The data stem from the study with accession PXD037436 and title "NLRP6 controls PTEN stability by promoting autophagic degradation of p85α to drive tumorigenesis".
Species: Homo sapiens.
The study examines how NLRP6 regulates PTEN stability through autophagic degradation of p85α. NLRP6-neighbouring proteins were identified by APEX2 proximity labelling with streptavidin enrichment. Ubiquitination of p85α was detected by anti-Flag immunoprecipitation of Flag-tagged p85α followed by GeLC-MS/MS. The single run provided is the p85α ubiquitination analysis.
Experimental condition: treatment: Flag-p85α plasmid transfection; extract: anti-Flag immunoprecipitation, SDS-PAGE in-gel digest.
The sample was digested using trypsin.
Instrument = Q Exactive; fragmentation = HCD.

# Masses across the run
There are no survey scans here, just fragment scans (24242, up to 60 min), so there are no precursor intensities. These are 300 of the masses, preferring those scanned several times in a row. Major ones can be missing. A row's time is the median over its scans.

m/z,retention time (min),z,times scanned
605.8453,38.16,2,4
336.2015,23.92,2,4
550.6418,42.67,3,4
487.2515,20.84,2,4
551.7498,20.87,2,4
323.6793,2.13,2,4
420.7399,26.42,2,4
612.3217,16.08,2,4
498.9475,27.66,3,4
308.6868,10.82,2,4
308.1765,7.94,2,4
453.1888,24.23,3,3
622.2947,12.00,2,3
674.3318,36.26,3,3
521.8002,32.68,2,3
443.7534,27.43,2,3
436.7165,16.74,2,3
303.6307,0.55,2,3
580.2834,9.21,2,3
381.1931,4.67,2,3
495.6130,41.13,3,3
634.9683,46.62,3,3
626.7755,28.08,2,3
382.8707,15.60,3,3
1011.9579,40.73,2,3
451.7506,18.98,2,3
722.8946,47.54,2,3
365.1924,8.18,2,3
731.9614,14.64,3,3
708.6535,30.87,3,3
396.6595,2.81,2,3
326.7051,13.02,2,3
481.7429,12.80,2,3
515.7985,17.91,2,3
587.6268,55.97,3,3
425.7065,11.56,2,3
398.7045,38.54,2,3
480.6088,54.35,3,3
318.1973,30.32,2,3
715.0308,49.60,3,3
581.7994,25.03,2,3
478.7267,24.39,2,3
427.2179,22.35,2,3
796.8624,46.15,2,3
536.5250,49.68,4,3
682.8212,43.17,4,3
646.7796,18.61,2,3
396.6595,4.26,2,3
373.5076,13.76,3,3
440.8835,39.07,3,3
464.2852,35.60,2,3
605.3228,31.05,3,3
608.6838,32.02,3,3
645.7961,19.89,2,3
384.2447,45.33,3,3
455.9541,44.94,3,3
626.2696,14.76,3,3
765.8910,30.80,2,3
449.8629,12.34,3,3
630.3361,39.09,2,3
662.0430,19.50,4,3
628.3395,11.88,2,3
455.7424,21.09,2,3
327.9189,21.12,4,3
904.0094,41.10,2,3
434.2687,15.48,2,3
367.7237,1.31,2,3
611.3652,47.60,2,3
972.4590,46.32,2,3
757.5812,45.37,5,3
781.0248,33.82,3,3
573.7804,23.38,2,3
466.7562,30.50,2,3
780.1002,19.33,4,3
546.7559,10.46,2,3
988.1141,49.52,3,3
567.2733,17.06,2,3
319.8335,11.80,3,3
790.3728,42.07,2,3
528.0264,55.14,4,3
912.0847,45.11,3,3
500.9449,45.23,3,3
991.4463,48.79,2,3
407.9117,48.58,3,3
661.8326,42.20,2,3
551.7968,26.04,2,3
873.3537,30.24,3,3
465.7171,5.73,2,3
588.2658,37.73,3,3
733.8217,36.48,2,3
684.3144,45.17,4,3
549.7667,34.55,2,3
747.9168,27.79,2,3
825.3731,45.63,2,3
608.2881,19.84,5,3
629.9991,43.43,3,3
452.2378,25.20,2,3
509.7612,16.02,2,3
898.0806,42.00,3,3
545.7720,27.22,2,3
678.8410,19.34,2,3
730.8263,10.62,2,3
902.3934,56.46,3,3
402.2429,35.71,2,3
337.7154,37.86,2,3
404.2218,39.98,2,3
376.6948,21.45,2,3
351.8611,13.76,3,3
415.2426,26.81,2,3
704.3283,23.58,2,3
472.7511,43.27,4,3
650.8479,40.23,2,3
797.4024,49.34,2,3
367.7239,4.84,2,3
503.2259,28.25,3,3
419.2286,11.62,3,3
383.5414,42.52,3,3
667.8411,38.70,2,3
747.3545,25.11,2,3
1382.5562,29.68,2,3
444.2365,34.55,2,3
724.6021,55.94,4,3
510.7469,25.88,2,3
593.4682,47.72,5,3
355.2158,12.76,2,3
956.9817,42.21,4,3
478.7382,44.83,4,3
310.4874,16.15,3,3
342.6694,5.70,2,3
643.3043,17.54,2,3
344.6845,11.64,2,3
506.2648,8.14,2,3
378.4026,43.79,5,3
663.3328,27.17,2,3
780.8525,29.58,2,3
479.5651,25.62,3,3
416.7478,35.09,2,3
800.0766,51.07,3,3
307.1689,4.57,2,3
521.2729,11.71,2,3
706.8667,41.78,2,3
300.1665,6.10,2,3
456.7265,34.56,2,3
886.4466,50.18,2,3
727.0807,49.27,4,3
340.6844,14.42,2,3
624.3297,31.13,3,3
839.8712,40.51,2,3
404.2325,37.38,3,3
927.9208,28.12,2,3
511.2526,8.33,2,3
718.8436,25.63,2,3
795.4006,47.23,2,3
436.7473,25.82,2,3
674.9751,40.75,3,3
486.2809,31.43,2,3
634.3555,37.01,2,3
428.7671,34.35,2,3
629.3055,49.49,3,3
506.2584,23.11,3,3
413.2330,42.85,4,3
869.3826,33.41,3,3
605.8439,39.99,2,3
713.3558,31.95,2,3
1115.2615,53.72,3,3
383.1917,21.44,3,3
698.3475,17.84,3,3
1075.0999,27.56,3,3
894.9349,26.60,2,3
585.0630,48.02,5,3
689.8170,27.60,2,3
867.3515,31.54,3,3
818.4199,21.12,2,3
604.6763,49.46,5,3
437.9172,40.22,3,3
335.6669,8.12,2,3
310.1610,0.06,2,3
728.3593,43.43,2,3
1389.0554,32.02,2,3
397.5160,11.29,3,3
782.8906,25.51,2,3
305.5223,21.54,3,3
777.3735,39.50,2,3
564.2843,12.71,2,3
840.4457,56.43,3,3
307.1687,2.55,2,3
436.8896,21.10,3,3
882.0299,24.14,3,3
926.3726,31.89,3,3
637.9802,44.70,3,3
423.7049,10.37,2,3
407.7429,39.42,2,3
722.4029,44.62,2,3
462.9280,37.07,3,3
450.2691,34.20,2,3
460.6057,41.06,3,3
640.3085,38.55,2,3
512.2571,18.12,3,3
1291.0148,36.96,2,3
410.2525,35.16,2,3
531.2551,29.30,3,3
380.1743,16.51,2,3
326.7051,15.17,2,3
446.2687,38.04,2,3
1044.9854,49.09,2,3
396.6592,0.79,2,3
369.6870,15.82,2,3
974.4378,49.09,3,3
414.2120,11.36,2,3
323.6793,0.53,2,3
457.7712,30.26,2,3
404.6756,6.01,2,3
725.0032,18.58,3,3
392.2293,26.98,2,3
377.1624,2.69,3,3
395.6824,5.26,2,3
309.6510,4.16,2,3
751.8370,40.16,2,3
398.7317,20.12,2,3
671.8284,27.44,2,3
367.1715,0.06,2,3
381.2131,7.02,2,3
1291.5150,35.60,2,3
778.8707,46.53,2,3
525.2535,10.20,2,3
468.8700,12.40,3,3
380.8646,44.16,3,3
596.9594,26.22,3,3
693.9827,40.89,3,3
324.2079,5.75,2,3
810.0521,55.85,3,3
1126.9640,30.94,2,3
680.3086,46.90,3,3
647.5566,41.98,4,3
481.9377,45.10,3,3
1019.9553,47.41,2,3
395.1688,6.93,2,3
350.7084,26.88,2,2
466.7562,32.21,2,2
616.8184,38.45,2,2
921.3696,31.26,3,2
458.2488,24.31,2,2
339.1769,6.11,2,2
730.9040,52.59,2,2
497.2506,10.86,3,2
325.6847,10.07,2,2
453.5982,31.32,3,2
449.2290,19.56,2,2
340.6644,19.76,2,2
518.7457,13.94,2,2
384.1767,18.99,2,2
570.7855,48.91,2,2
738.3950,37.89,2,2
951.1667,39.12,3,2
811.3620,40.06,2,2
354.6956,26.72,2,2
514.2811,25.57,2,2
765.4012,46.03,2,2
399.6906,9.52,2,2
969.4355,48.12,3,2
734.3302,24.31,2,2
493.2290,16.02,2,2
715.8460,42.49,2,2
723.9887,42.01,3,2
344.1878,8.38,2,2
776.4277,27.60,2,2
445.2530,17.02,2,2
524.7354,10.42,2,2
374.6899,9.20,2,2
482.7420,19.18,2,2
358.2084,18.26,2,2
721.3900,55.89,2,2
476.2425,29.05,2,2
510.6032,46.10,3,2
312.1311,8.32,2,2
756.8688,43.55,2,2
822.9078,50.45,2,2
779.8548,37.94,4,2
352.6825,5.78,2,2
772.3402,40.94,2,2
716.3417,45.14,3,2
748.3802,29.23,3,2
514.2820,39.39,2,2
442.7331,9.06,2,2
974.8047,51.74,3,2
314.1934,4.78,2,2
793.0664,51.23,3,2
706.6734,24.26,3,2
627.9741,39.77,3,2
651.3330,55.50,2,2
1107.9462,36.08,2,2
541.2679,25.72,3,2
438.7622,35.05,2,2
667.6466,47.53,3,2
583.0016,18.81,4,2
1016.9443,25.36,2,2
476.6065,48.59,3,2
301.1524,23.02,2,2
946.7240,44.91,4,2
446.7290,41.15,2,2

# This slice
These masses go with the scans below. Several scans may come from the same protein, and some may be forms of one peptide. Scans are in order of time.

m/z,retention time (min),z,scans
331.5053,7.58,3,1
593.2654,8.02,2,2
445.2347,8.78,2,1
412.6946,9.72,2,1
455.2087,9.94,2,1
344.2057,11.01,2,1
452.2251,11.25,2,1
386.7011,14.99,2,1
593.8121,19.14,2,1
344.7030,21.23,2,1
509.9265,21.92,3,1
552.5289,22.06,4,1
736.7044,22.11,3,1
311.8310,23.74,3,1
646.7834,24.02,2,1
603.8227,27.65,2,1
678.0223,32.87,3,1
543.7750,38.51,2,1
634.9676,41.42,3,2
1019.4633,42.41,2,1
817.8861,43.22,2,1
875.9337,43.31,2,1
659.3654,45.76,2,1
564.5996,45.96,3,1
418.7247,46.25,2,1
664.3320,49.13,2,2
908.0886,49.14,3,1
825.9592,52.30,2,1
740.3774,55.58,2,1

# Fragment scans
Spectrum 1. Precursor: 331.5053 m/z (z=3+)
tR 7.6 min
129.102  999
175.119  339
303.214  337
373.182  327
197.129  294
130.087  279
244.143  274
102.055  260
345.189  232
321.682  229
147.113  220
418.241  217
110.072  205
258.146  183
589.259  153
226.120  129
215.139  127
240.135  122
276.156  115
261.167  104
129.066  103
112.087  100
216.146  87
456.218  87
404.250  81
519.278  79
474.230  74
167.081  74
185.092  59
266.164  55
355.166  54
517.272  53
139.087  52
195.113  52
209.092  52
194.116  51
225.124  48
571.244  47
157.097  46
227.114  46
Plausible peptides:
1) RSETDKEK (99%)
Protein: Serine/threonine-protein kinase PRP4 homolog (PRP4K, Q13523)
Peak labels:
129.102  999 "y1-H2O"
175.119  339 "unknown"
303.214  337 "unknown"
373.182  327 "b3"
197.129  294 "unknown"
130.087  279 "y1-NH3"
244.143  274 "b2"
102.055  260 "imm(E)"
345.189  232 "a3"
321.682  229 "unknown"
147.113  220 "y1"
418.241  217 "unknown"
110.072  205 "unknown"
258.146  183 "y2-H2O"
589.259  153 "b5"
226.120  129 "unknown"
215.139  127 "unknown"
240.135  122 "unknown"
276.156  115 "y2"
261.167  104 "unknown"
129.066  103 "unknown"
112.087  100 "imm(R-NH3)"
216.146  87 "a2"
456.218  87 "b4-H2O"
404.250  81 "y3"
519.278  79 "y4"
474.230  74 "b4"
167.081  74 "unknown"
185.092  59 "unknown"
266.164  55 "unknown"
355.166  54 "unknown"
517.272  53 "unknown"
139.087  52 "unknown"
195.113  52 "unknown"
209.092  52 "unknown"
194.116  51 "y3-NH3++"
225.124  48 "unknown"
571.244  47 "b5-H2O"
157.097  46 "unknown"
227.114  46 "b2-NH3"

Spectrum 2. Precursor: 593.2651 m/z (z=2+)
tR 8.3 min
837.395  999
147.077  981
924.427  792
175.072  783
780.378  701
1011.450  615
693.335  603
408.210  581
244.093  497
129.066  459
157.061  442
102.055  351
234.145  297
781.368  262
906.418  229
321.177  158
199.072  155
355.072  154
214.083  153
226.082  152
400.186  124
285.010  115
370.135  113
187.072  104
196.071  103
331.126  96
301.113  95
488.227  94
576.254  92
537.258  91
Plausible peptides:
1) SSSSGSVGESSSK (99%)
Protein: Keratin, type I cytoskeletal 10 (KRT10, P13645) (or a close relative), a common contaminant
Peak labels:
837.395  999 "y9"
147.077  981 "a2"
924.427  792 "y10"
175.072  783 "b2"
780.378  701 "y8"
1011.450  615 "unknown"
693.335  603 "unknown"
408.210  581 "y4"
244.093  497 "b3-H2O"
129.066  459 "unknown"
157.061  442 "b2-H2O"
102.055  351 "imm(E)"
234.145  297 "y2"
781.368  262 "unknown"
906.418  229 "y10-H2O"
321.177  158 "y3"
199.072  155 "unknown"
355.072  154 "unknown"
214.083  153 "unknown"
226.082  152 "unknown"
400.186  124 "unknown"
285.010  115 "unknown"
370.135  113 "unknown"
187.072  104 "internal GE"
196.071  103 "unknown"
331.126  96 "b4-H2O"
301.113  95 "unknown"
488.227  94 "unknown"
576.254  92 "unknown"
537.258  91 "unknown"

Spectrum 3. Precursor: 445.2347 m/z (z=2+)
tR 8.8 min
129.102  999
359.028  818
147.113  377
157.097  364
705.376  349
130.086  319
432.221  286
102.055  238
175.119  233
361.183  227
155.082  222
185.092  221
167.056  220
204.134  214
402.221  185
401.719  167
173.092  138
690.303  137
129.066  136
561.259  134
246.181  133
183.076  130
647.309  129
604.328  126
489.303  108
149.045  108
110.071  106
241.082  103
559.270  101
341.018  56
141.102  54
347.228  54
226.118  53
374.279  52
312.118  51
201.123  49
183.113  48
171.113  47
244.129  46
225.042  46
Plausible peptides:
1) SPTDDKVK (99%)
Protein: Serine/threonine-protein kinase PRP4 homolog (PRP4K, Q13523)
Peak labels:
129.102  999 "y1-H2O"
359.028  818 "unknown"
147.113  377 "y1"
157.097  364 "a2"
705.376  349 "y6"
130.086  319 "y1-NH3"
432.221  286 "unknown"
102.055  238 "unknown"
175.119  233 "unknown"
361.183  227 "unknown"
155.082  222 "unknown"
185.092  221 "b2"
167.056  220 "unknown"
204.134  214 "unknown"
402.221  185 "unknown"
401.719  167 "y7++"
173.092  138 "unknown"
690.303  137 "unknown"
129.066  136 "unknown"
561.259  134 "unknown"
246.181  133 "y2"
183.076  130 "unknown"
647.309  129 "unknown"
604.328  126 "y5"
489.303  108 "y4"
149.045  108 "unknown"
110.071  106 "unknown"
241.082  103 "unknown"
559.270  101 "unknown"
341.018  56 "unknown"
141.102  54 "unknown"
347.228  54 "unknown"
226.118  53 "unknown"
374.279  52 "y3"
312.118  51 "unknown"
201.123  49 "unknown"
183.113  48 "unknown"
171.113  47 "unknown"
244.129  46 "unknown"
225.042  46 "unknown"

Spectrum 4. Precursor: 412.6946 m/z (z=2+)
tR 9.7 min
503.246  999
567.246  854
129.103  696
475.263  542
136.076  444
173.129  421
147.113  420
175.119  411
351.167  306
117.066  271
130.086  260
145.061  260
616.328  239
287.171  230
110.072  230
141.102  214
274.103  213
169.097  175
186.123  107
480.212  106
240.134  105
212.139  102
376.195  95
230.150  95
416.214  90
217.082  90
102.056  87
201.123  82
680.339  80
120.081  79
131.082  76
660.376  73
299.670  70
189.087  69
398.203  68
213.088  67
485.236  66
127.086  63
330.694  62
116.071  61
Plausible peptides:
1) GSLSEGM(ox)K (99%)
Protein: Serine/threonine-protein kinase PRP4 homolog (PRP4K, Q13523)
Peak labels:
503.246  999 "y5-CH4SO"
567.246  854 "y5"
129.103  696 "y1-H2O"
475.263  542 "unknown"
136.076  444 "unknown"
173.129  421 "unknown"
147.113  420 "y1"
175.119  411 "unknown"
351.167  306 "y3"
117.066  271 "a2"
130.086  260 "y1-NH3"
145.061  260 "b2"
616.328  239 "y6-CH4SO"
287.171  230 "y3-CH4SO"
110.072  230 "unknown"
141.102  214 "unknown"
274.103  213 "internal SEG"
169.097  175 "unknown"
186.123  107 "unknown"
480.212  106 "y4"
240.134  105 "b3-H2O"
212.139  102 "unknown"
376.195  95 "unknown"
230.150  95 "a3"
416.214  90 "y4-CH4SO"
217.082  90 "unknown"
102.056  87 "imm(E)"
201.123  82 "unknown"
680.339  80 "unknown"
120.081  79 "unknown"
131.082  76 "unknown"
660.376  73 "unknown"
299.670  70 "unknown"
189.087  69 "unknown"
398.203  68 "unknown"
213.088  67 "unknown"
485.236  66 "unknown"
127.086  63 "unknown"
330.694  62 "unknown"
116.071  61 "unknown"

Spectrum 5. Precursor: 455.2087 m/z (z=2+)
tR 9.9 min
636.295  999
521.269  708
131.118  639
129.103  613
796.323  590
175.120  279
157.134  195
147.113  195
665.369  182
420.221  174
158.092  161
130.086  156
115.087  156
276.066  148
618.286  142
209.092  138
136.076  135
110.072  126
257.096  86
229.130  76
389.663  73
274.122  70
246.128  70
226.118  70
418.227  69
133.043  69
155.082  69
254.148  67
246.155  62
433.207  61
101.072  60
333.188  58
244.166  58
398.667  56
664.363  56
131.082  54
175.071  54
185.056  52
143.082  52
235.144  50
Plausible peptides:
1) LC(cam)DTSSAR (99%)
Protein: ORC ubiquitin ligase 1 (OBI1, Q5W0B1)
Peak labels:
636.295  999 "y6"
521.269  708 "y5"
131.118  639 "unknown"
129.103  613 "unknown"
796.323  590 "y7"
175.120  279 "y1"
157.134  195 "unknown"
147.113  195 "unknown"
665.369  182 "unknown"
420.221  174 "y4"
158.092  161 "y1-NH3"
130.086  156 "unknown"
115.087  156 "unknown"
276.066  148 "internal C(cam)D"
618.286  142 "y6-H2O"
209.092  138 "unknown"
136.076  135 "unknown"
110.072  126 "unknown"
257.096  86 "unknown"
229.130  76 "y2-NH3"
389.663  73 "y7-H2O++"
274.122  70 "b2"
246.128  70 "a2"
226.118  70 "unknown"
418.227  69 "unknown"
133.043  69 "imm(C(cam))"
155.082  69 "unknown"
254.148  67 "unknown"
246.155  62 "y2"
433.207  61 "unknown"
101.072  60 "unknown"
333.188  58 "y3"
244.166  58 "unknown"
398.667  56 "y7++"
664.363  56 "unknown"
131.082  54 "unknown"
175.071  54 "internal SS"
185.056  52 "unknown"
143.082  52 "unknown"
235.144  50 "unknown"

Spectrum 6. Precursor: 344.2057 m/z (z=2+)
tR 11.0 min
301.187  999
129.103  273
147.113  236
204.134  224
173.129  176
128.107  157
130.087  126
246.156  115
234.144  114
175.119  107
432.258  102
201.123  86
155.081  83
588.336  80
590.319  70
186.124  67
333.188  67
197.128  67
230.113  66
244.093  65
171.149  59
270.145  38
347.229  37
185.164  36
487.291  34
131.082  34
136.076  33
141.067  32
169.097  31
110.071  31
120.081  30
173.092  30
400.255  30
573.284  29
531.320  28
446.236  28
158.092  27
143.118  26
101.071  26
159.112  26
Plausible peptides:
1) VTSVPGK (99%)
Protein: Zinc finger CCCH domain-containing protein 18 (ZC3H18, Q86VM9)
Peak labels:
301.187  999 "y3"
129.103  273 "y1-H2O"
147.113  236 "y1"
204.134  224 "y2"
173.129  176 "a2"
128.107  157 "unknown"
130.087  126 "y1-NH3"
246.156  115 "unknown"
234.144  114 "unknown"
175.119  107 "unknown"
432.258  102 "unknown"
201.123  86 "b2"
155.081  83 "internal PG"
588.336  80 "y6"
590.319  70 "unknown"
186.124  67 "y2-H2O"
333.188  67 "unknown"
197.128  67 "internal VP"
230.113  66 "unknown"
244.093  65 "unknown"
171.149  59 "unknown"
270.145  38 "b3-H2O"
347.229  37 "unknown"
185.164  36 "unknown"
487.291  34 "y5"
131.082  34 "unknown"
136.076  33 "unknown"
141.067  32 "unknown"
169.097  31 "unknown"
110.071  31 "unknown"
120.081  30 "unknown"
173.092  30 "unknown"
400.255  30 "y4"
573.284  29 "unknown"
531.320  28 "unknown"
446.236  28 "unknown"
158.092  27 "unknown"
143.118  26 "unknown"
101.071  26 "unknown"
159.112  26 "unknown"

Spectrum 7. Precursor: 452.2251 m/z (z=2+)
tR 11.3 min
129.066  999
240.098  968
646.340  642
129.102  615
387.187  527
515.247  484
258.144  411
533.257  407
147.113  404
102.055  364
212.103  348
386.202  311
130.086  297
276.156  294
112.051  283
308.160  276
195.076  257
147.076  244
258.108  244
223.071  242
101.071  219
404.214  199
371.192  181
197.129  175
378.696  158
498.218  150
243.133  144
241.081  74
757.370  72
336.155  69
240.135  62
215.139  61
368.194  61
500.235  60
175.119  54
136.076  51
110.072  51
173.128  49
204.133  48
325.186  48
Plausible peptides:
1) EQLEQEK (85%)
Peak labels:
129.066  999 "unknown"
240.098  968 "b2-H2O"
646.340  642 "y5"
129.102  615 "y1-H2O"
387.187  527 "y3-NH3"
515.247  484 "y4-H2O"
258.144  411 "y2-H2O"
533.257  407 "y4"
147.113  404 "y1"
102.055  364 "a1"
212.103  348 "unknown"
386.202  311 "y3-H2O"
130.086  297 "y1-NH3"
276.156  294 "y2"
112.051  283 "unknown"
308.160  276 "unknown"
195.076  257 "unknown"
147.076  244 "unknown"
258.108  244 "b2"
223.071  242 "unknown"
101.071  219 "imm(Q)"
404.214  199 "y3"
371.192  181 "b3"
197.129  175 "unknown"
378.696  158 "y6-H2O++"
498.218  150 "unknown"
243.133  144 "internal LE"
241.081  74 "b2-NH3"
757.370  72 "y6-NH3"
336.155  69 "unknown"
240.135  62 "unknown"
215.139  61 "internal LE-CO"
368.194  61 "unknown"
500.235  60 "b4"
175.119  54 "unknown"
136.076  51 "unknown"
110.072  51 "unknown"
173.128  49 "unknown"
204.133  48 "unknown"
325.186  48 "unknown"

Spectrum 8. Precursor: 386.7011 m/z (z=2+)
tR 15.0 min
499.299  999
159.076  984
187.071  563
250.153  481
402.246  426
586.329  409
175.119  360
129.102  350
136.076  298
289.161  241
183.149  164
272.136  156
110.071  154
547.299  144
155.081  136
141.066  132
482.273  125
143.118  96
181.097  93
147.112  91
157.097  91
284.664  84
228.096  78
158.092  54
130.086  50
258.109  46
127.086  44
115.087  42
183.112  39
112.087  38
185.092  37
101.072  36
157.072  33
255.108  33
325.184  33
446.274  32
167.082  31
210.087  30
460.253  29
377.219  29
Plausible peptides:
1) DASPINR (98%)
Protein: Serine/threonine-protein kinase PRP4 homolog (PRP4K, Q13523)
Peak labels:
499.299  999 "y4"
159.076  984 "a2"
187.071  563 "b2"
250.153  481 "y4++"
402.246  426 "y3"
586.329  409 "y5"
175.119  360 "y1"
129.102  350 "unknown"
136.076  298 "unknown"
289.161  241 "y2"
183.149  164 "unknown"
272.136  156 "y2-NH3"
110.071  154 "unknown"
547.299  144 "unknown"
155.081  136 "unknown"
141.066  132 "unknown"
482.273  125 "y4-NH3"
143.118  96 "unknown"
181.097  93 "unknown"
147.112  91 "unknown"
157.097  91 "internal SP-CO"
284.664  84 "y5-H2O++"
228.096  78 "unknown"
158.092  54 "y1-NH3"
130.086  50 "unknown"
258.109  46 "unknown"
127.086  44 "unknown"
115.087  42 "unknown"
183.112  39 "unknown"
112.087  38 "imm(R-NH3)"
185.092  37 "internal SP"
101.072  36 "unknown"
157.072  33 "unknown"
255.108  33 "unknown"
325.184  33 "internal PIN"
446.274  32 "unknown"
167.082  31 "internal SP-H2O"
210.087  30 "unknown"
460.253  29 "unknown"
377.219  29 "unknown"

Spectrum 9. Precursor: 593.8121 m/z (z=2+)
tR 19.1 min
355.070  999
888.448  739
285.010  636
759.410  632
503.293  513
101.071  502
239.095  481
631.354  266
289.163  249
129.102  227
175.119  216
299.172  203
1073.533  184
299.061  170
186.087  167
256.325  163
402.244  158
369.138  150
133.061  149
Plausible peptides:
1) LGQEQQTLNR (99%)
Protein: Cingulin (CGN, Q9P2M7)
Peak labels:
355.070  999 "unknown"
888.448  739 "y7"
285.010  636 "unknown"
759.410  632 "y6"
503.293  513 "y4"
101.071  502 "imm(Q)"
239.095  481 "unknown"
631.354  266 "y5"
289.163  249 "y2"
129.102  227 "unknown"
175.119  216 "y1"
299.172  203 "b3"
1073.533  184 "y9"
299.061  170 "unknown"
186.087  167 "internal GQ"
256.325  163 "unknown"
402.244  158 "y3"
369.138  150 "unknown"
133.061  149 "unknown"

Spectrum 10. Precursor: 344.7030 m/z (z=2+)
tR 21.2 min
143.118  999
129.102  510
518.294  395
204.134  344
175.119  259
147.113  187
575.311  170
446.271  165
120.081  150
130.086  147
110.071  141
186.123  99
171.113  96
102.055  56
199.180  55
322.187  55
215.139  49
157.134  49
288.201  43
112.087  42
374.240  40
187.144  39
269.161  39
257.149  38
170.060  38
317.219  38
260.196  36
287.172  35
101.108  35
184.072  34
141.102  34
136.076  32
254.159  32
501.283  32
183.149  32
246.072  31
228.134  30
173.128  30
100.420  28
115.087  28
Plausible peptides:
1) KGEGLGK (65%)
2) DAKGGLK (10%)
Another sequence also explains some of the peaks.
Protein: Angiogenic factor with G patch and FHA domains 1 (AGGF1, Q8N302), if the peptide is right
Peak labels (first sequence):
143.118  999 "unknown"
129.102  510 "y1-H2O"
518.294  395 "unknown"
204.134  344 "y2"
175.119  259 "unknown"
147.113  187 "y1"
575.311  170 "unknown"
446.271  165 "unknown"
120.081  150 "unknown"
130.086  147 "y1-NH3"
110.071  141 "unknown"
186.123  99 "b2"
171.113  96 "unknown"
102.055  56 "imm(E)"
199.180  55 "unknown"
322.187  55 "unknown"
215.139  49 "unknown"
157.134  49 "unknown"
288.201  43 "unknown"
112.087  42 "unknown"
374.240  40 "y4"
187.144  39 "unknown"
269.161  39 "unknown"
257.149  38 "unknown"
170.060  38 "unknown"
317.219  38 "y3"
260.196  36 "unknown"
287.172  35 "a3"
101.108  35 "a1"
184.072  34 "unknown"
141.102  34 "unknown"
136.076  32 "unknown"
254.159  32 "unknown"
501.283  32 "unknown"
183.149  32 "unknown"
246.072  31 "unknown"
228.134  30 "unknown"
173.128  30 "unknown"
100.420  28 "unknown"
115.087  28 "unknown"

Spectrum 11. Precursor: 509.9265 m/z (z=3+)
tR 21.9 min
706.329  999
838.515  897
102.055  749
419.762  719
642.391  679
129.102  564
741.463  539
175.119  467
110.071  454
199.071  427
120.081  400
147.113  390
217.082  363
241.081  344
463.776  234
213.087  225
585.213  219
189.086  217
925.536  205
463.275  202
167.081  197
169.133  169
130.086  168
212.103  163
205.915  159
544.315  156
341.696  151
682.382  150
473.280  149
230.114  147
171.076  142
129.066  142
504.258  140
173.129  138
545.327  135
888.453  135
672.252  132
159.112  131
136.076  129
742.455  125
Plausible peptides:
1) QEESESPVERPLK (90%)
Protein: SRSF protein kinase 1 (SRPK1, Q96SB4)
Peak labels:
706.329  999 "unknown"
838.515  897 "y7"
102.055  749 "imm(E)"
419.762  719 "y7++"
642.391  679 "y5"
129.102  564 "y1-H2O"
741.463  539 "y6"
175.119  467 "unknown"
110.071  454 "unknown"
199.071  427 "unknown"
120.081  400 "unknown"
147.113  390 "y1"
217.082  363 "unknown"
241.081  344 "b2-NH3"
463.776  234 "y8++ isotope"
213.087  225 "unknown"
585.213  219 "b5-H2O"
189.086  217 "unknown"
925.536  205 "y8"
463.275  202 "y8++"
167.081  197 "unknown"
169.133  169 "unknown"
130.086  168 "y1-NH3"
212.103  163 "unknown"
205.915  159 "unknown"
544.315  156 "unknown"
341.696  151 "unknown"
682.382  150 "unknown"
473.280  149 "unknown"
230.114  147 "a2"
171.076  142 "unknown"
129.066  142 "unknown"
504.258  140 "precursor-NH3+++"
173.129  138 "unknown"
545.327  135 "unknown"
888.453  135 "unknown"
672.252  132 "b6-H2O"
159.112  131 "unknown"
136.076  129 "unknown"
742.455  125 "unknown"

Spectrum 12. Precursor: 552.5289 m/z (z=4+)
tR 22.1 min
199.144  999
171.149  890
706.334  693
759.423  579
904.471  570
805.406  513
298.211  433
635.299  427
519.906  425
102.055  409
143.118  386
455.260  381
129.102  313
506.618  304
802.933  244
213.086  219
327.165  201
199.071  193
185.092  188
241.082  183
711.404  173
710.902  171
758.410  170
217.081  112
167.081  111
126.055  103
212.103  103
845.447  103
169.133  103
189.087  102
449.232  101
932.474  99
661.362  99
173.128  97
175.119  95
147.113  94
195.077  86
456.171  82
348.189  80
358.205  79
Relative to scan 11, the neutral mass is about 679.33 Da heavier. Shared peaks include that scan's y1. Moved by the same mass, divided by the ion's charge: that scan's y7++ to 759.42 (y13++ here), y8++ to 802.93 (y14++ here).
Plausible peptides:
1) QEESESPVERPLKENPPNK (90%)
Protein: SRSF protein kinase 1 (SRPK1, Q96SB4)
Peak labels:
199.144  999 "unknown"
171.149  890 "unknown"
706.334  693 "unknown"
759.423  579 "y13++"
904.471  570 "unknown"
805.406  513 "unknown"
298.211  433 "unknown"
635.299  427 "unknown"
519.906  425 "unknown"
102.055  409 "imm(E)"
143.118  386 "unknown"
455.260  381 "y4"
129.102  313 "y1-H2O"
506.618  304 "y13+++"
802.933  244 "y14++"
213.086  219 "unknown"
327.165  201 "unknown"
199.071  193 "unknown"
185.092  188 "unknown"
241.082  183 "b2-NH3"
711.404  173 "y12++ isotope"
710.902  171 "y12++"
758.410  170 "unknown"
217.081  112 "unknown"
167.081  111 "unknown"
126.055  103 "unknown"
212.103  103 "unknown"
845.447  103 "unknown"
169.133  103 "unknown"
189.087  102 "unknown"
449.232  101 "unknown"
932.474  99 "unknown"
661.362  99 "y11++"
173.128  97 "unknown"
175.119  95 "unknown"
147.113  94 "y1"
195.077  86 "unknown"
456.171  82 "b4-H2O"
348.189  80 "unknown"
358.205  79 "y3"
Looks chimeric with: VVVVAGETGSGK, 2+, precursor 551.81. Ions: b2 199.14, b3 298.21, y4 348.19, y5 449.23, y7 635.30, y8 706.33, y9 805.41, y10 904.47

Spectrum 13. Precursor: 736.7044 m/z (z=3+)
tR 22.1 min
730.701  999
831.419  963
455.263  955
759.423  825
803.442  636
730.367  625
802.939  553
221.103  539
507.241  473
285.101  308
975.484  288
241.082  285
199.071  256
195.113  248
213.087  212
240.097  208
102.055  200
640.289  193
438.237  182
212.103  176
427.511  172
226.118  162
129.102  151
Plausible peptides:
1) QEESESPVERPLKENPPNK selected as M+1 (60%)
Protein: SRSF protein kinase 1 (SRPK1, Q96SB4), if the peptide is right
Peak labels:
730.701  999 "precursor-NH3+++"
831.419  963 "unknown"
455.263  955 "y4"
759.423  825 "y13++"
803.442  636 "y14++ isotope"
730.367  625 "precursor-H2O+++"
802.939  553 "y14++"
221.103  539 "unknown"
507.241  473 "unknown"
285.101  308 "unknown"
975.484  288 "y17++"
241.082  285 "b2-NH3"
199.071  256 "unknown"
195.113  248 "internal PP"
213.087  212 "unknown"
240.097  208 "b2-H2O"
102.055  200 "imm(E)"
640.289  193 "unknown"
438.237  182 "y4-NH3"
212.103  176 "internal NP"
427.511  172 "unknown"
226.118  162 "unknown"
129.102  151 "y1-H2O"

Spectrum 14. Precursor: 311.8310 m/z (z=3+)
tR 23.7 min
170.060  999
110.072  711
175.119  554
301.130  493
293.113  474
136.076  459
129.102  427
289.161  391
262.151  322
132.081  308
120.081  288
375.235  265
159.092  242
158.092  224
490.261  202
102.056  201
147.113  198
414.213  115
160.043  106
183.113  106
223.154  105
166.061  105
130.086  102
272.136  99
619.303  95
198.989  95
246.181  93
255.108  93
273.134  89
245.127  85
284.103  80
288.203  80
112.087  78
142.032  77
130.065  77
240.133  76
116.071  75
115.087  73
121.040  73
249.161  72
Plausible peptides:
1) WKEDLSR (98%)
Protein: Ribosome biogenesis protein BMS1 homolog (BMS1, Q14692)
Peak labels:
170.060  999 "unknown"
110.072  711 "unknown"
175.119  554 "y1"
301.130  493 "unknown"
293.113  474 "unknown"
136.076  459 "unknown"
129.102  427 "unknown"
289.161  391 "unknown"
262.151  322 "y2"
132.081  308 "unknown"
120.081  288 "unknown"
375.235  265 "y3"
159.092  242 "imm(W)"
158.092  224 "b2++"
490.261  202 "y4"
102.056  201 "imm(E)"
147.113  198 "unknown"
414.213  115 "unknown"
160.043  106 "unknown"
183.113  106 "unknown"
223.154  105 "unknown"
166.061  105 "unknown"
130.086  102 "unknown"
272.136  99 "unknown"
619.303  95 "y5"
198.989  95 "unknown"
246.181  93 "unknown"
255.108  93 "unknown"
273.134  89 "unknown"
245.127  85 "y2-NH3"
284.103  80 "unknown"
288.203  80 "unknown"
112.087  78 "imm(R-NH3)"
142.032  77 "unknown"
130.065  77 "unknown"
240.133  76 "unknown"
116.071  75 "unknown"
115.087  73 "unknown"
121.040  73 "unknown"
249.161  72 "unknown"

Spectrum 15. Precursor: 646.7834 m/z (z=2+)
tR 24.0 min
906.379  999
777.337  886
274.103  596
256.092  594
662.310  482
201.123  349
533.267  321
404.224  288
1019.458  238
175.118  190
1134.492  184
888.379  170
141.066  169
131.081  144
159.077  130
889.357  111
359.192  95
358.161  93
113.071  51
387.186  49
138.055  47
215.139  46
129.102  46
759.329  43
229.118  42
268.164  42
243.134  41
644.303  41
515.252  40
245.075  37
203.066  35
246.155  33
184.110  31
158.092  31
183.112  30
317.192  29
Plausible peptides:
1) ASDLEDEESAAR (99%)
Protein: Zinc finger CCCH domain-containing protein 18 (ZC3H18, Q86VM9)
Peak labels:
906.379  999 "y8"
777.337  886 "y7"
274.103  596 "b3"
256.092  594 "b3-H2O"
662.310  482 "y6"
201.123  349 "internal DL-CO"
533.267  321 "y5"
404.224  288 "y4"
1019.458  238 "y9"
175.118  190 "y1"
1134.492  184 "y10"
888.379  170 "y8-H2O"
141.066  169 "b2-H2O"
131.081  144 "a2"
159.077  130 "b2"
889.357  111 "unknown"
359.192  95 "a4"
358.161  93 "internal DLE"
113.071  51 "unknown"
387.186  49 "b4"
138.055  47 "unknown"
215.139  46 "internal LE-CO"
129.102  46 "unknown"
759.329  43 "y7-H2O"
229.118  42 "internal DL"
268.164  42 "unknown"
243.134  41 "internal LE"
644.303  41 "y6-H2O"
515.252  40 "y5-H2O"
245.075  37 "internal ED"
203.066  35 "internal SD"
246.155  33 "y2"
184.110  31 "unknown"
158.092  31 "y1-NH3"
183.112  30 "unknown"
317.192  29 "y3"

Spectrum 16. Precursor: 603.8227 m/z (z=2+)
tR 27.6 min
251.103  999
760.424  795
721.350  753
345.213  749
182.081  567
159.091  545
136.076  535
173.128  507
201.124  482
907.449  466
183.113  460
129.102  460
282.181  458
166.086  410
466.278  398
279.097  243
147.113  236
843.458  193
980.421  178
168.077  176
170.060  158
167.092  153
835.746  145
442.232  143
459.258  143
Plausible peptides:
1) VTVM(ox)STINPTK (99%)
Protein: Serine/threonine-protein kinase PRP4 homolog (PRP4K, Q13523)
Peak labels:
251.103  999 "unknown"
760.424  795 "y7"
721.350  753 "unknown"
345.213  749 "y3"
182.081  567 "unknown"
159.091  545 "unknown"
136.076  535 "unknown"
173.128  507 "a2"
201.124  482 "b2"
907.449  466 "y8"
183.113  460 "b2-H2O"
129.102  460 "y1-H2O"
282.181  458 "b3-H2O"
166.086  410 "unknown"
466.278  398 "unknown"
279.097  243 "unknown"
147.113  236 "y1"
843.458  193 "y8-CH4SO"
980.421  178 "unknown"
168.077  176 "unknown"
170.060  158 "unknown"
167.092  153 "unknown"
835.746  145 "unknown"
442.232  143 "y4-NH3"
459.258  143 "y4"

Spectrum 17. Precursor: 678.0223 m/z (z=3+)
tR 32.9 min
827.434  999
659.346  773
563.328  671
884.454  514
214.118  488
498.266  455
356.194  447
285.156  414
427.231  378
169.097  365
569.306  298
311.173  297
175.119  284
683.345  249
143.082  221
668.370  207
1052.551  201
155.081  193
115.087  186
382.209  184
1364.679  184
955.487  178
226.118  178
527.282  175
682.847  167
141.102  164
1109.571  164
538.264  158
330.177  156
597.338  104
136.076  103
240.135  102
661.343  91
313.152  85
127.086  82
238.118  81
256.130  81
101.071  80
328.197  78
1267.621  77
Plausible peptides:
1) AAAAAAAAVPSAGPAGPAPTSAAGR (99%)
Protein: Insulin receptor substrate 2 (IRS2, Q9Y4H2)
Peak labels:
827.434  999 "y9"
659.346  773 "y7"
563.328  671 "unknown"
884.454  514 "y10"
214.118  488 "b3"
498.266  455 "b7"
356.194  447 "b5"
285.156  414 "b4"
427.231  378 "b6"
169.097  365 "internal PA"
569.306  298 "b8"
311.173  297 "unknown"
175.119  284 "y1"
683.345  249 "y16++ isotope"
143.082  221 "b2"
668.370  207 "b9"
1052.551  201 "y12"
155.081  193 "internal GP"
115.087  186 "a2"
382.209  184 "unknown"
1364.679  184 "y16"
955.487  178 "y11"
226.118  178 "internal AGP"
527.282  175 "unknown"
682.847  167 "y16++"
141.102  164 "internal PA-CO"
1109.571  164 "y13"
538.264  158 "unknown"
330.177  156 "y7++"
597.338  104 "unknown"
136.076  103 "unknown"
240.135  102 "unknown"
661.343  91 "unknown"
313.152  85 "internal PSAG"
127.086  82 "internal GP-CO"
238.118  81 "internal PSA-H2O"
256.130  81 "internal PSA"
101.071  80 "unknown"
328.197  78 "a5"
1267.621  77 "y15"

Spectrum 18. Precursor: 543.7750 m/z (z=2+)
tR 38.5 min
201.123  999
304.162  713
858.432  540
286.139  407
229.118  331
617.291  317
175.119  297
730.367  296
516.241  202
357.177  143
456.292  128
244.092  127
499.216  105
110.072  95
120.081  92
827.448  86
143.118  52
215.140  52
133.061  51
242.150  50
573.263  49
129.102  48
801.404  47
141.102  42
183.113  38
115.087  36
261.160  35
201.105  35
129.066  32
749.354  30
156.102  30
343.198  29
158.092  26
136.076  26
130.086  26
Plausible peptides:
1) DLGALTPDER (99%)
Protein: Putative ATP-dependent RNA helicase DHX57 (DHX57, Q6P158)
Peak labels:
201.123  999 "a2"
304.162  713 "y2"
858.432  540 "y8"
286.139  407 "b3"
229.118  331 "b2"
617.291  317 "y5"
175.119  297 "y1"
730.367  296 "y6"
516.241  202 "y4"
357.177  143 "b4"
456.292  128 "unknown"
244.092  127 "unknown"
499.216  105 "y4-NH3"
110.072  95 "unknown"
120.081  92 "unknown"
827.448  86 "unknown"
143.118  52 "unknown"
215.140  52 "internal LT"
133.061  51 "unknown"
242.150  50 "internal LGA"
573.263  49 "unknown"
129.102  48 "unknown"
801.404  47 "y7"
141.102  42 "unknown"
183.113  38 "unknown"
115.087  36 "unknown"
261.160  35 "unknown"
201.105  35 "unknown"
129.066  32 "internal GA"
749.354  30 "unknown"
156.102  30 "unknown"
343.198  29 "internal GALT"
158.092  26 "y1-NH3"
136.076  26 "unknown"
130.086  26 "unknown"

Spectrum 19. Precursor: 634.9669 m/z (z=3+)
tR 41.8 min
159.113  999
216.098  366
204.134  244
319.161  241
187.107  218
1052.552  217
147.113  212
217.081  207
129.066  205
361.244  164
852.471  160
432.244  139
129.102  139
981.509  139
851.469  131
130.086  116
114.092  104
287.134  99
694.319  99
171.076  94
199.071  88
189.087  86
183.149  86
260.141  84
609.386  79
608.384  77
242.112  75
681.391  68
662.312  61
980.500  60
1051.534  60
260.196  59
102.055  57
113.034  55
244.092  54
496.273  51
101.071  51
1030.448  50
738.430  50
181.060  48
Plausible peptides: no reliable match

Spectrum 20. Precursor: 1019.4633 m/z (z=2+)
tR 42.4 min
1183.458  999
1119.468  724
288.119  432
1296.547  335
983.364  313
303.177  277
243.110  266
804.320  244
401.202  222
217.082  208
Plausible peptides:
1) ISEAVNQISLDEC(cam)M(ox)EQR (90%)
Protein: Putative ATP-dependent RNA helicase DHX57 (DHX57, Q6P158)
Peak labels:
1183.458  999 "y9"
1119.468  724 "y9-CH4SO"
288.119  432 "internal SEA"
1296.547  335 "y10"
983.364  313 "y7"
303.177  277 "y2"
243.110  266 "internal NQ"
804.320  244 "unknown"
401.202  222 "b4"
217.082  208 "internal SE"

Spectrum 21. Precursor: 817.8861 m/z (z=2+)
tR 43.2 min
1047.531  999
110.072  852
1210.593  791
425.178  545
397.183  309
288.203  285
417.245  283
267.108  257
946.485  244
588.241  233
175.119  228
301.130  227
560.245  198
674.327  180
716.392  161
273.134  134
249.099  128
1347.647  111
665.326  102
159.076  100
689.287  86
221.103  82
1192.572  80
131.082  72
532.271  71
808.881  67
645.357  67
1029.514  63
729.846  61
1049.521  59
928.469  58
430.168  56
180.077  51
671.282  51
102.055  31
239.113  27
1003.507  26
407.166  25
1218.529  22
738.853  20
Plausible peptides:
1) SAEHYTETALDEIR (99%)
Protein: SRSF protein kinase 1 (SRPK1, Q96SB4)
Peak labels:
1047.531  999 "y9"
110.072  852 "imm(H)"
1210.593  791 "y10"
425.178  545 "b4"
397.183  309 "a4"
288.203  285 "y2"
417.245  283 "y3"
267.108  257 "internal EH"
946.485  244 "y8"
588.241  233 "b5"
175.119  228 "y1"
301.130  227 "internal HY"
560.245  198 "a5"
674.327  180 "y11++"
716.392  161 "y6"
273.134  134 "internal HY-CO"
249.099  128 "internal EH-H2O"
1347.647  111 "y11"
665.326  102 "y11-H2O++"
159.076  100 "b2"
689.287  86 "b6"
221.103  82 "unknown"
1192.572  80 "y10-H2O"
131.082  72 "a2"
532.271  71 "y4"
808.881  67 "precursor-H2O++"
645.357  67 "y5"
1029.514  63 "y9-H2O"
729.846  61 "y12-H2O++"
1049.521  59 "unknown"
928.469  58 "y8-H2O"
430.168  56 "unknown"
180.077  51 "unknown"
671.282  51 "b6-H2O"
102.055  31 "imm(E)"
239.113  27 "internal EH-CO"
1003.507  26 "unknown"
407.166  25 "b4-H2O"
1218.529  22 "b11"
738.853  20 "y12++"

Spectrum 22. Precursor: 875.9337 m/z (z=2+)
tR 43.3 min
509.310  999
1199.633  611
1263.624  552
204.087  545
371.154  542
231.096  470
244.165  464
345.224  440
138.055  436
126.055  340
Plausible peptides:
1) TESAVSQM(ox)QSVIELGR (60%)
Protein: Isoleucine--tRNA ligase, cytoplasmic (IARS1, P41252), if the peptide is right
Peak labels:
509.310  999 "unknown"
1199.633  611 "y11-CH4SO"
1263.624  552 "y11"
204.087  545 "unknown"
371.154  542 "b4-H2O"
231.096  470 "b2"
244.165  464 "unknown"
345.224  440 "y3"
138.055  436 "unknown"
126.055  340 "unknown"

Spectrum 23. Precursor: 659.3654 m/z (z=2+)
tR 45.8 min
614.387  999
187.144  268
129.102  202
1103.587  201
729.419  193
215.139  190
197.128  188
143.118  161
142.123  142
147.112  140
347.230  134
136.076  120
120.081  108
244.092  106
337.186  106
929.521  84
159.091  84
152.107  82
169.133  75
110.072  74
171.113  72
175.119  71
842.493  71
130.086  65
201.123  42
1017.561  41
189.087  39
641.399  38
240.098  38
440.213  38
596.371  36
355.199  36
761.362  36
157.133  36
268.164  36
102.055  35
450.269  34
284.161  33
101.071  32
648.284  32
Plausible peptides:
1) LTSSSIDPGLSIK (99%)
Protein: Deoxynucleotidyltransferase terminal-interacting protein 2 (DNTTIP2, Q5QJE6)
Peak labels:
614.387  999 "y6"
187.144  268 "a2"
129.102  202 "y1-H2O"
1103.587  201 "y11"
729.419  193 "y7"
215.139  190 "b2"
197.128  188 "b2-H2O"
143.118  161 "internal GL-CO"
142.123  142 "unknown"
147.112  140 "y1"
347.230  134 "y3"
136.076  120 "unknown"
120.081  108 "unknown"
244.092  106 "unknown"
337.186  106 "unknown"
929.521  84 "y9"
159.091  84 "unknown"
152.107  82 "unknown"
169.133  75 "unknown"
110.072  74 "unknown"
171.113  72 "internal GL"
175.119  71 "unknown"
842.493  71 "y8"
130.086  65 "y1-NH3"
201.123  42 "internal SI"
1017.561  41 "unknown"
189.087  39 "internal TS"
641.399  38 "unknown"
240.098  38 "unknown"
440.213  38 "unknown"
596.371  36 "y6-H2O"
355.199  36 "internal PGLS"
761.362  36 "unknown"
157.133  36 "unknown"
268.164  36 "internal PGL"
102.055  35 "unknown"
450.269  34 "unknown"
284.161  33 "b3-H2O"
101.071  32 "unknown"
648.284  32 "unknown"

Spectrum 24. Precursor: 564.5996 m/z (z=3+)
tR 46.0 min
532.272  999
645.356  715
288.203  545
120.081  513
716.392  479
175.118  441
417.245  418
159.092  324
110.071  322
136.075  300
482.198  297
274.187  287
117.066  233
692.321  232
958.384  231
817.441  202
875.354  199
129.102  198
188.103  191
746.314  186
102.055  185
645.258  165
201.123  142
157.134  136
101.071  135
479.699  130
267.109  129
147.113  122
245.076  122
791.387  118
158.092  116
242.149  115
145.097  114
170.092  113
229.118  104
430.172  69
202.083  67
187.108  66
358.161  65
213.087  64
Relative to scan 21, this peptide measures about 57.02 Da heavier. Shared peaks include scan 21's y1, y2, y3, y4, y5 and y6. Moved by the same mass: scan 21's b4 to 482.20, b5 to 645.26, b6 to 746.31.
Plausible peptides:
1) (cam)-SAEHYTETALDEIR (75%)
Protein: SRSF protein kinase 1 (SRPK1, Q96SB4), if the peptide is right
Peak labels:
532.272  999 "y4"
645.356  715 "y5"
288.203  545 "y2"
120.081  513 "unknown"
716.392  479 "y6"
175.118  441 "y1"
417.245  418 "y3"
159.092  324 "unknown"
110.071  322 "imm(H)"
136.075  300 "imm(Y)"
482.198  297 "b4"
274.187  287 "unknown"
117.066  233 "a1"
692.321  232 "unknown"
958.384  231 "b8-H2O"
817.441  202 "y7"
875.354  199 "b7"
129.102  198 "unknown"
188.103  191 "a2"
746.314  186 "b6"
102.055  185 "imm(E)"
645.258  165 "b5"
201.123  142 "internal LD-CO"
157.134  136 "unknown"
101.071  135 "unknown"
479.699  130 "b8-H2O++"
267.109  129 "internal EH"
147.113  122 "unknown"
245.076  122 "internal DE"
791.387  118 "unknown"
158.092  116 "y1-NH3"
242.149  115 "unknown"
145.097  114 "unknown"
170.092  113 "unknown"
229.118  104 "internal LD"
430.172  69 "internal EHY"
202.083  67 "unknown"
187.108  66 "unknown"
358.161  65 "internal LDE"
213.087  64 "unknown"

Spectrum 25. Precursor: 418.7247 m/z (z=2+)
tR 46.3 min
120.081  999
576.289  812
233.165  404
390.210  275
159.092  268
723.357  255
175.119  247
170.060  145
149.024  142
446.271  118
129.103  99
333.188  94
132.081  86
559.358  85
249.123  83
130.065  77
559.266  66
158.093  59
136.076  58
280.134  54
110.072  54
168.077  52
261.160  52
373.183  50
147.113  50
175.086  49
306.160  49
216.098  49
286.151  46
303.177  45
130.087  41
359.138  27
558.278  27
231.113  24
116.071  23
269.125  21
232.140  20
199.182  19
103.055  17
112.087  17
Plausible peptides:
1) LFC(cam)LAGR (98%)
Protein: Interleukin-1 receptor-associated kinase 3 (IRAK3, Q9Y616)
Peak labels:
120.081  999 "imm(F)"
576.289  812 "y5"
233.165  404 "a2"
390.210  275 "unknown"
159.092  268 "unknown"
723.357  255 "y6"
175.119  247 "y1"
170.060  145 "unknown"
149.024  142 "unknown"
446.271  118 "unknown"
129.103  99 "unknown"
333.188  94 "unknown"
132.081  86 "unknown"
559.358  85 "unknown"
249.123  83 "unknown"
130.065  77 "unknown"
559.266  66 "y5-NH3"
158.093  59 "y1-NH3"
136.076  58 "unknown"
280.134  54 "y5-NH3++"
110.072  54 "unknown"
168.077  52 "unknown"
261.160  52 "b2"
373.183  50 "unknown"
147.113  50 "unknown"
175.086  49 "unknown"
306.160  49 "unknown"
216.098  49 "unknown"
286.151  46 "y3-NH3"
303.177  45 "y3"
130.087  41 "unknown"
359.138  27 "unknown"
558.278  27 "unknown"
231.113  24 "unknown"
116.071  23 "unknown"
269.125  21 "unknown"
232.140  20 "y2"
199.182  19 "unknown"
103.055  17 "unknown"
112.087  17 "imm(R-NH3)"

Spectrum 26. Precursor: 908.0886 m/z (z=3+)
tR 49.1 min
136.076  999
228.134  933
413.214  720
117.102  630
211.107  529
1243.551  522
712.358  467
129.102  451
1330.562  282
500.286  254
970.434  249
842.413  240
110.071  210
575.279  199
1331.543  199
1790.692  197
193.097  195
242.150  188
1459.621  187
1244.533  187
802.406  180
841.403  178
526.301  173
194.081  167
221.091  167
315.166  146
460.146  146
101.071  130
Plausible peptides:
1) VQSGM(ox)GLILQGYESGSEEEGEIHEK (90%)
Protein: Serine/threonine-protein kinase PRP4 homolog (PRP4K, Q13523)
Peak labels:
136.076  999 "imm(Y)"
228.134  933 "b2"
413.214  720 "y3"
117.102  630 "unknown"
211.107  529 "b2-NH3"
1243.551  522 "y11"
712.358  467 "y6"
129.102  451 "y1-H2O"
1330.562  282 "y12"
500.286  254 "unknown"
970.434  249 "y8"
842.413  240 "unknown"
110.071  210 "imm(H)"
575.279  199 "unknown"
1331.543  199 "unknown"
1790.692  197 "unknown"
193.097  195 "internal GY-CO"
242.150  188 "internal LQ"
1459.621  187 "y13"
1244.533  187 "unknown"
802.406  180 "b8"
841.403  178 "y7"
526.301  173 "y4"
194.081  167 "unknown"
221.091  167 "internal GY"
315.166  146 "b3"
460.146  146 "unknown"
101.071  130 "imm(Q)"

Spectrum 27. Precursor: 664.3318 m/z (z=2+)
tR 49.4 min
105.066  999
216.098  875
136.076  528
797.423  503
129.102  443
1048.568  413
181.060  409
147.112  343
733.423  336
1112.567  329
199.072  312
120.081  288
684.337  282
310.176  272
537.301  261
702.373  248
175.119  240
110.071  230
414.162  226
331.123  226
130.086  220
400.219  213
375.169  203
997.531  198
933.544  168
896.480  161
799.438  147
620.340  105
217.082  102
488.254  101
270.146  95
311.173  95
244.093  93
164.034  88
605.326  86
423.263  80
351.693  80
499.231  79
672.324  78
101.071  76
Plausible peptides:
1) SQDTVLM(ox)NLYK (99%)
Protein: Pre-rRNA-processing protein TSR1 homolog (TSR1, Q2NL82)
Peak labels:
105.066  999 "unknown"
216.098  875 "b2"
136.076  528 "imm(Y)"
797.423  503 "y6"
129.102  443 "y1-H2O"
1048.568  413 "y9-CH4SO"
181.060  409 "unknown"
147.112  343 "y1"
733.423  336 "y6-CH4SO"
1112.567  329 "y9"
199.072  312 "b2-NH3"
120.081  288 "unknown"
684.337  282 "y5"
310.176  272 "y2"
537.301  261 "y4"
702.373  248 "unknown"
175.119  240 "unknown"
110.071  230 "unknown"
414.162  226 "b4-H2O"
331.123  226 "b3"
130.086  220 "y1-NH3"
400.219  213 "unknown"
375.169  203 "internal LM(ox)N"
997.531  198 "y8"
933.544  168 "y8-CH4SO"
896.480  161 "y7"
799.438  147 "unknown"
620.340  105 "y5-CH4SO"
217.082  102 "internal DT"
488.254  101 "internal LM(ox)NL"
270.146  95 "unknown"
311.173  95 "unknown"
244.093  93 "internal QD"
164.034  88 "unknown"
605.326  86 "unknown"
423.263  80 "y3"
351.693  80 "unknown"
499.231  79 "unknown"
672.324  78 "unknown"
101.071  76 "imm(Q)"

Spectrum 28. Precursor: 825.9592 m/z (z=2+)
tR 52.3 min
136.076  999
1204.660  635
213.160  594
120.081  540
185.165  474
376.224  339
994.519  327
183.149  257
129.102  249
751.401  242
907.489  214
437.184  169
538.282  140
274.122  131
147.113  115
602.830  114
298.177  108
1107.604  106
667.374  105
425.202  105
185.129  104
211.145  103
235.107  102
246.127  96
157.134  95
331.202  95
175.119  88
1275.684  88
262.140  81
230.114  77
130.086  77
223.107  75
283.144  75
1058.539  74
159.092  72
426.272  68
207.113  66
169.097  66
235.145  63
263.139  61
Plausible peptides:
1) LVYAPLSGVGGVLYDK (99%)
Protein: Ribosome biogenesis protein BMS1 homolog (BMS1, Q14692)
Peak labels:
136.076  999 "imm(Y)"
1204.660  635 "y12"
213.160  594 "b2"
120.081  540 "unknown"
185.165  474 "a2"
376.224  339 "b3"
994.519  327 "y10"
183.149  257 "internal PL-CO"
129.102  249 "y1-H2O"
751.401  242 "y7"
907.489  214 "y9"
437.184  169 "unknown"
538.282  140 "y4"
274.122  131 "unknown"
147.113  115 "y1"
602.830  114 "y12++"
298.177  108 "internal PLS"
1107.604  106 "y11"
667.374  105 "unknown"
425.202  105 "y3"
185.129  104 "unknown"
211.145  103 "internal PL"
235.107  102 "internal YA"
246.127  96 "unknown"
157.134  95 "unknown"
331.202  95 "unknown"
175.119  88 "unknown"
1275.684  88 "y13"
262.140  81 "y2"
230.114  77 "unknown"
130.086  77 "y1-NH3"
223.107  75 "unknown"
283.144  75 "unknown"
1058.539  74 "unknown"
159.092  72 "unknown"
426.272  68 "unknown"
207.113  66 "internal YA-CO"
169.097  66 "internal AP"
235.145  63 "internal VY-CO"
263.139  61 "internal VY"

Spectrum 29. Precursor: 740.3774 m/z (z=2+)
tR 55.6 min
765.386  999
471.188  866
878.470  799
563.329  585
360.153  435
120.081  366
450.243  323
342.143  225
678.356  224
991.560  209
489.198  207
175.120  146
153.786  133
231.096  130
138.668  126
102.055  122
Plausible peptides:
1) (pyro)-QFTELLSDIGFAR (99%)
Protein: Putative ATP-dependent RNA helicase DHX57 (DHX57, Q6P158)
Peak labels:
765.386  999 "y7"
471.188  866 "b4-H2O"
878.470  799 "y8"
563.329  585 "y5"
360.153  435 "b3"
120.081  366 "imm(F)"
450.243  323 "y4"
342.143  225 "b3-H2O"
678.356  224 "y6"
991.560  209 "y9"
489.198  207 "b4"
175.120  146 "y1"
153.786  133 "unknown"
231.096  130 "internal TE"
138.668  126 "unknown"
102.055  122 "imm(E)"

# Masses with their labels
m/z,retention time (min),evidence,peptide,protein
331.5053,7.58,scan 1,RSETDKEK,PRP4K
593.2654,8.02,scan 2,SSSSGSVGESSSK,"KRT10 (or a close relative), a contaminant"
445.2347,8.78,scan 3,SPTDDKVK,PRP4K
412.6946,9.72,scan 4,GSLSEGM(ox)K,PRP4K
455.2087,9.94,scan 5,LC(cam)DTSSAR,OBI1
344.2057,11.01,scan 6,VTSVPGK,ZC3H18
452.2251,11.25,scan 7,EQLEQEK,-
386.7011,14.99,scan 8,DASPINR,PRP4K
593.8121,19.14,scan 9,LGQEQQTLNR,CGN
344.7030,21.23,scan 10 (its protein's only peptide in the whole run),KGEGLGK (uncertain),"AGGF1, if the peptide is right (rests on one peptide)"
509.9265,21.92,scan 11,QEESESPVERPLK,SRPK1
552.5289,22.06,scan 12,QEESESPVERPLKENPPNK,SRPK1
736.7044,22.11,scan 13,QEESESPVERPLKENPPNK selected as M+1 (uncertain),"SRPK1, if the peptide is right"
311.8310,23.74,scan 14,WKEDLSR,BMS1
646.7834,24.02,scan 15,ASDLEDEESAAR,ZC3H18
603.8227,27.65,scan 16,VTVM(ox)STINPTK,PRP4K
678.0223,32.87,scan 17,AAAAAAAAVPSAGPAGPAPTSAAGR,IRS2
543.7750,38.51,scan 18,DLGALTPDER,DHX57
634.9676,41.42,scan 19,not assigned,-
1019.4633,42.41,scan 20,ISEAVNQISLDEC(cam)M(ox)EQR,DHX57
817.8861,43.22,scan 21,SAEHYTETALDEIR,SRPK1
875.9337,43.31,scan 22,TESAVSQM(ox)QSVIELGR (uncertain),"IARS1, if the peptide is right"
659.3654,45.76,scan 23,LTSSSIDPGLSIK,DNTTIP2
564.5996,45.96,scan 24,(cam)-SAEHYTETALDEIR (uncertain),"SRPK1, if the peptide is right"
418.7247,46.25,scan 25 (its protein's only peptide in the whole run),LFC(cam)LAGR,IRAK3 (rests on one peptide)
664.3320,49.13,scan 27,SQDTVLM(ox)NLYK,TSR1
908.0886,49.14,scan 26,VQSGM(ox)GLILQGYESGSEEEGEIHEK,PRP4K
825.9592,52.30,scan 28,LVYAPLSGVGGVLYDK,BMS1
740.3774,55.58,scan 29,(pyro)-QFTELLSDIGFAR,DHX57

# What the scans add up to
- Scans 1, 3, 4, 8, 16 and 26: 6 peptides of Serine/threonine-protein kinase PRP4 homolog (PRP4K, Q13523). These scans cover residues 129-153, 257-264, 316-323, 429-435, 506-513 and 943-953 of its 1007 residues.
- Scans 6 and 15: 2 peptides of Zinc finger CCCH domain-containing protein 18 (ZC3H18, Q86VM9). These scans cover residues 45-56 and 902-908 of its 953 residues.
- Scans 11, 12 and 21: 3 peptides of SRSF protein kinase 1 (SRPK1, Q96SB4). These scans cover residues 113-126 and 306-324 of its 655 residues. Scans 13 and 24 may belong here too.
- Scans 14 and 28: 2 peptides of Ribosome biogenesis protein BMS1 homolog (BMS1, Q14692). These scans cover residues 334-349 and 667-673 of its 1282 residues.
- Scans 18, 20 and 29: 3 peptides of Putative ATP-dependent RNA helicase DHX57 (DHX57, Q6P158). These scans cover residues 232-248, 1042-1051 and 1165-1177 of its 1386 residues.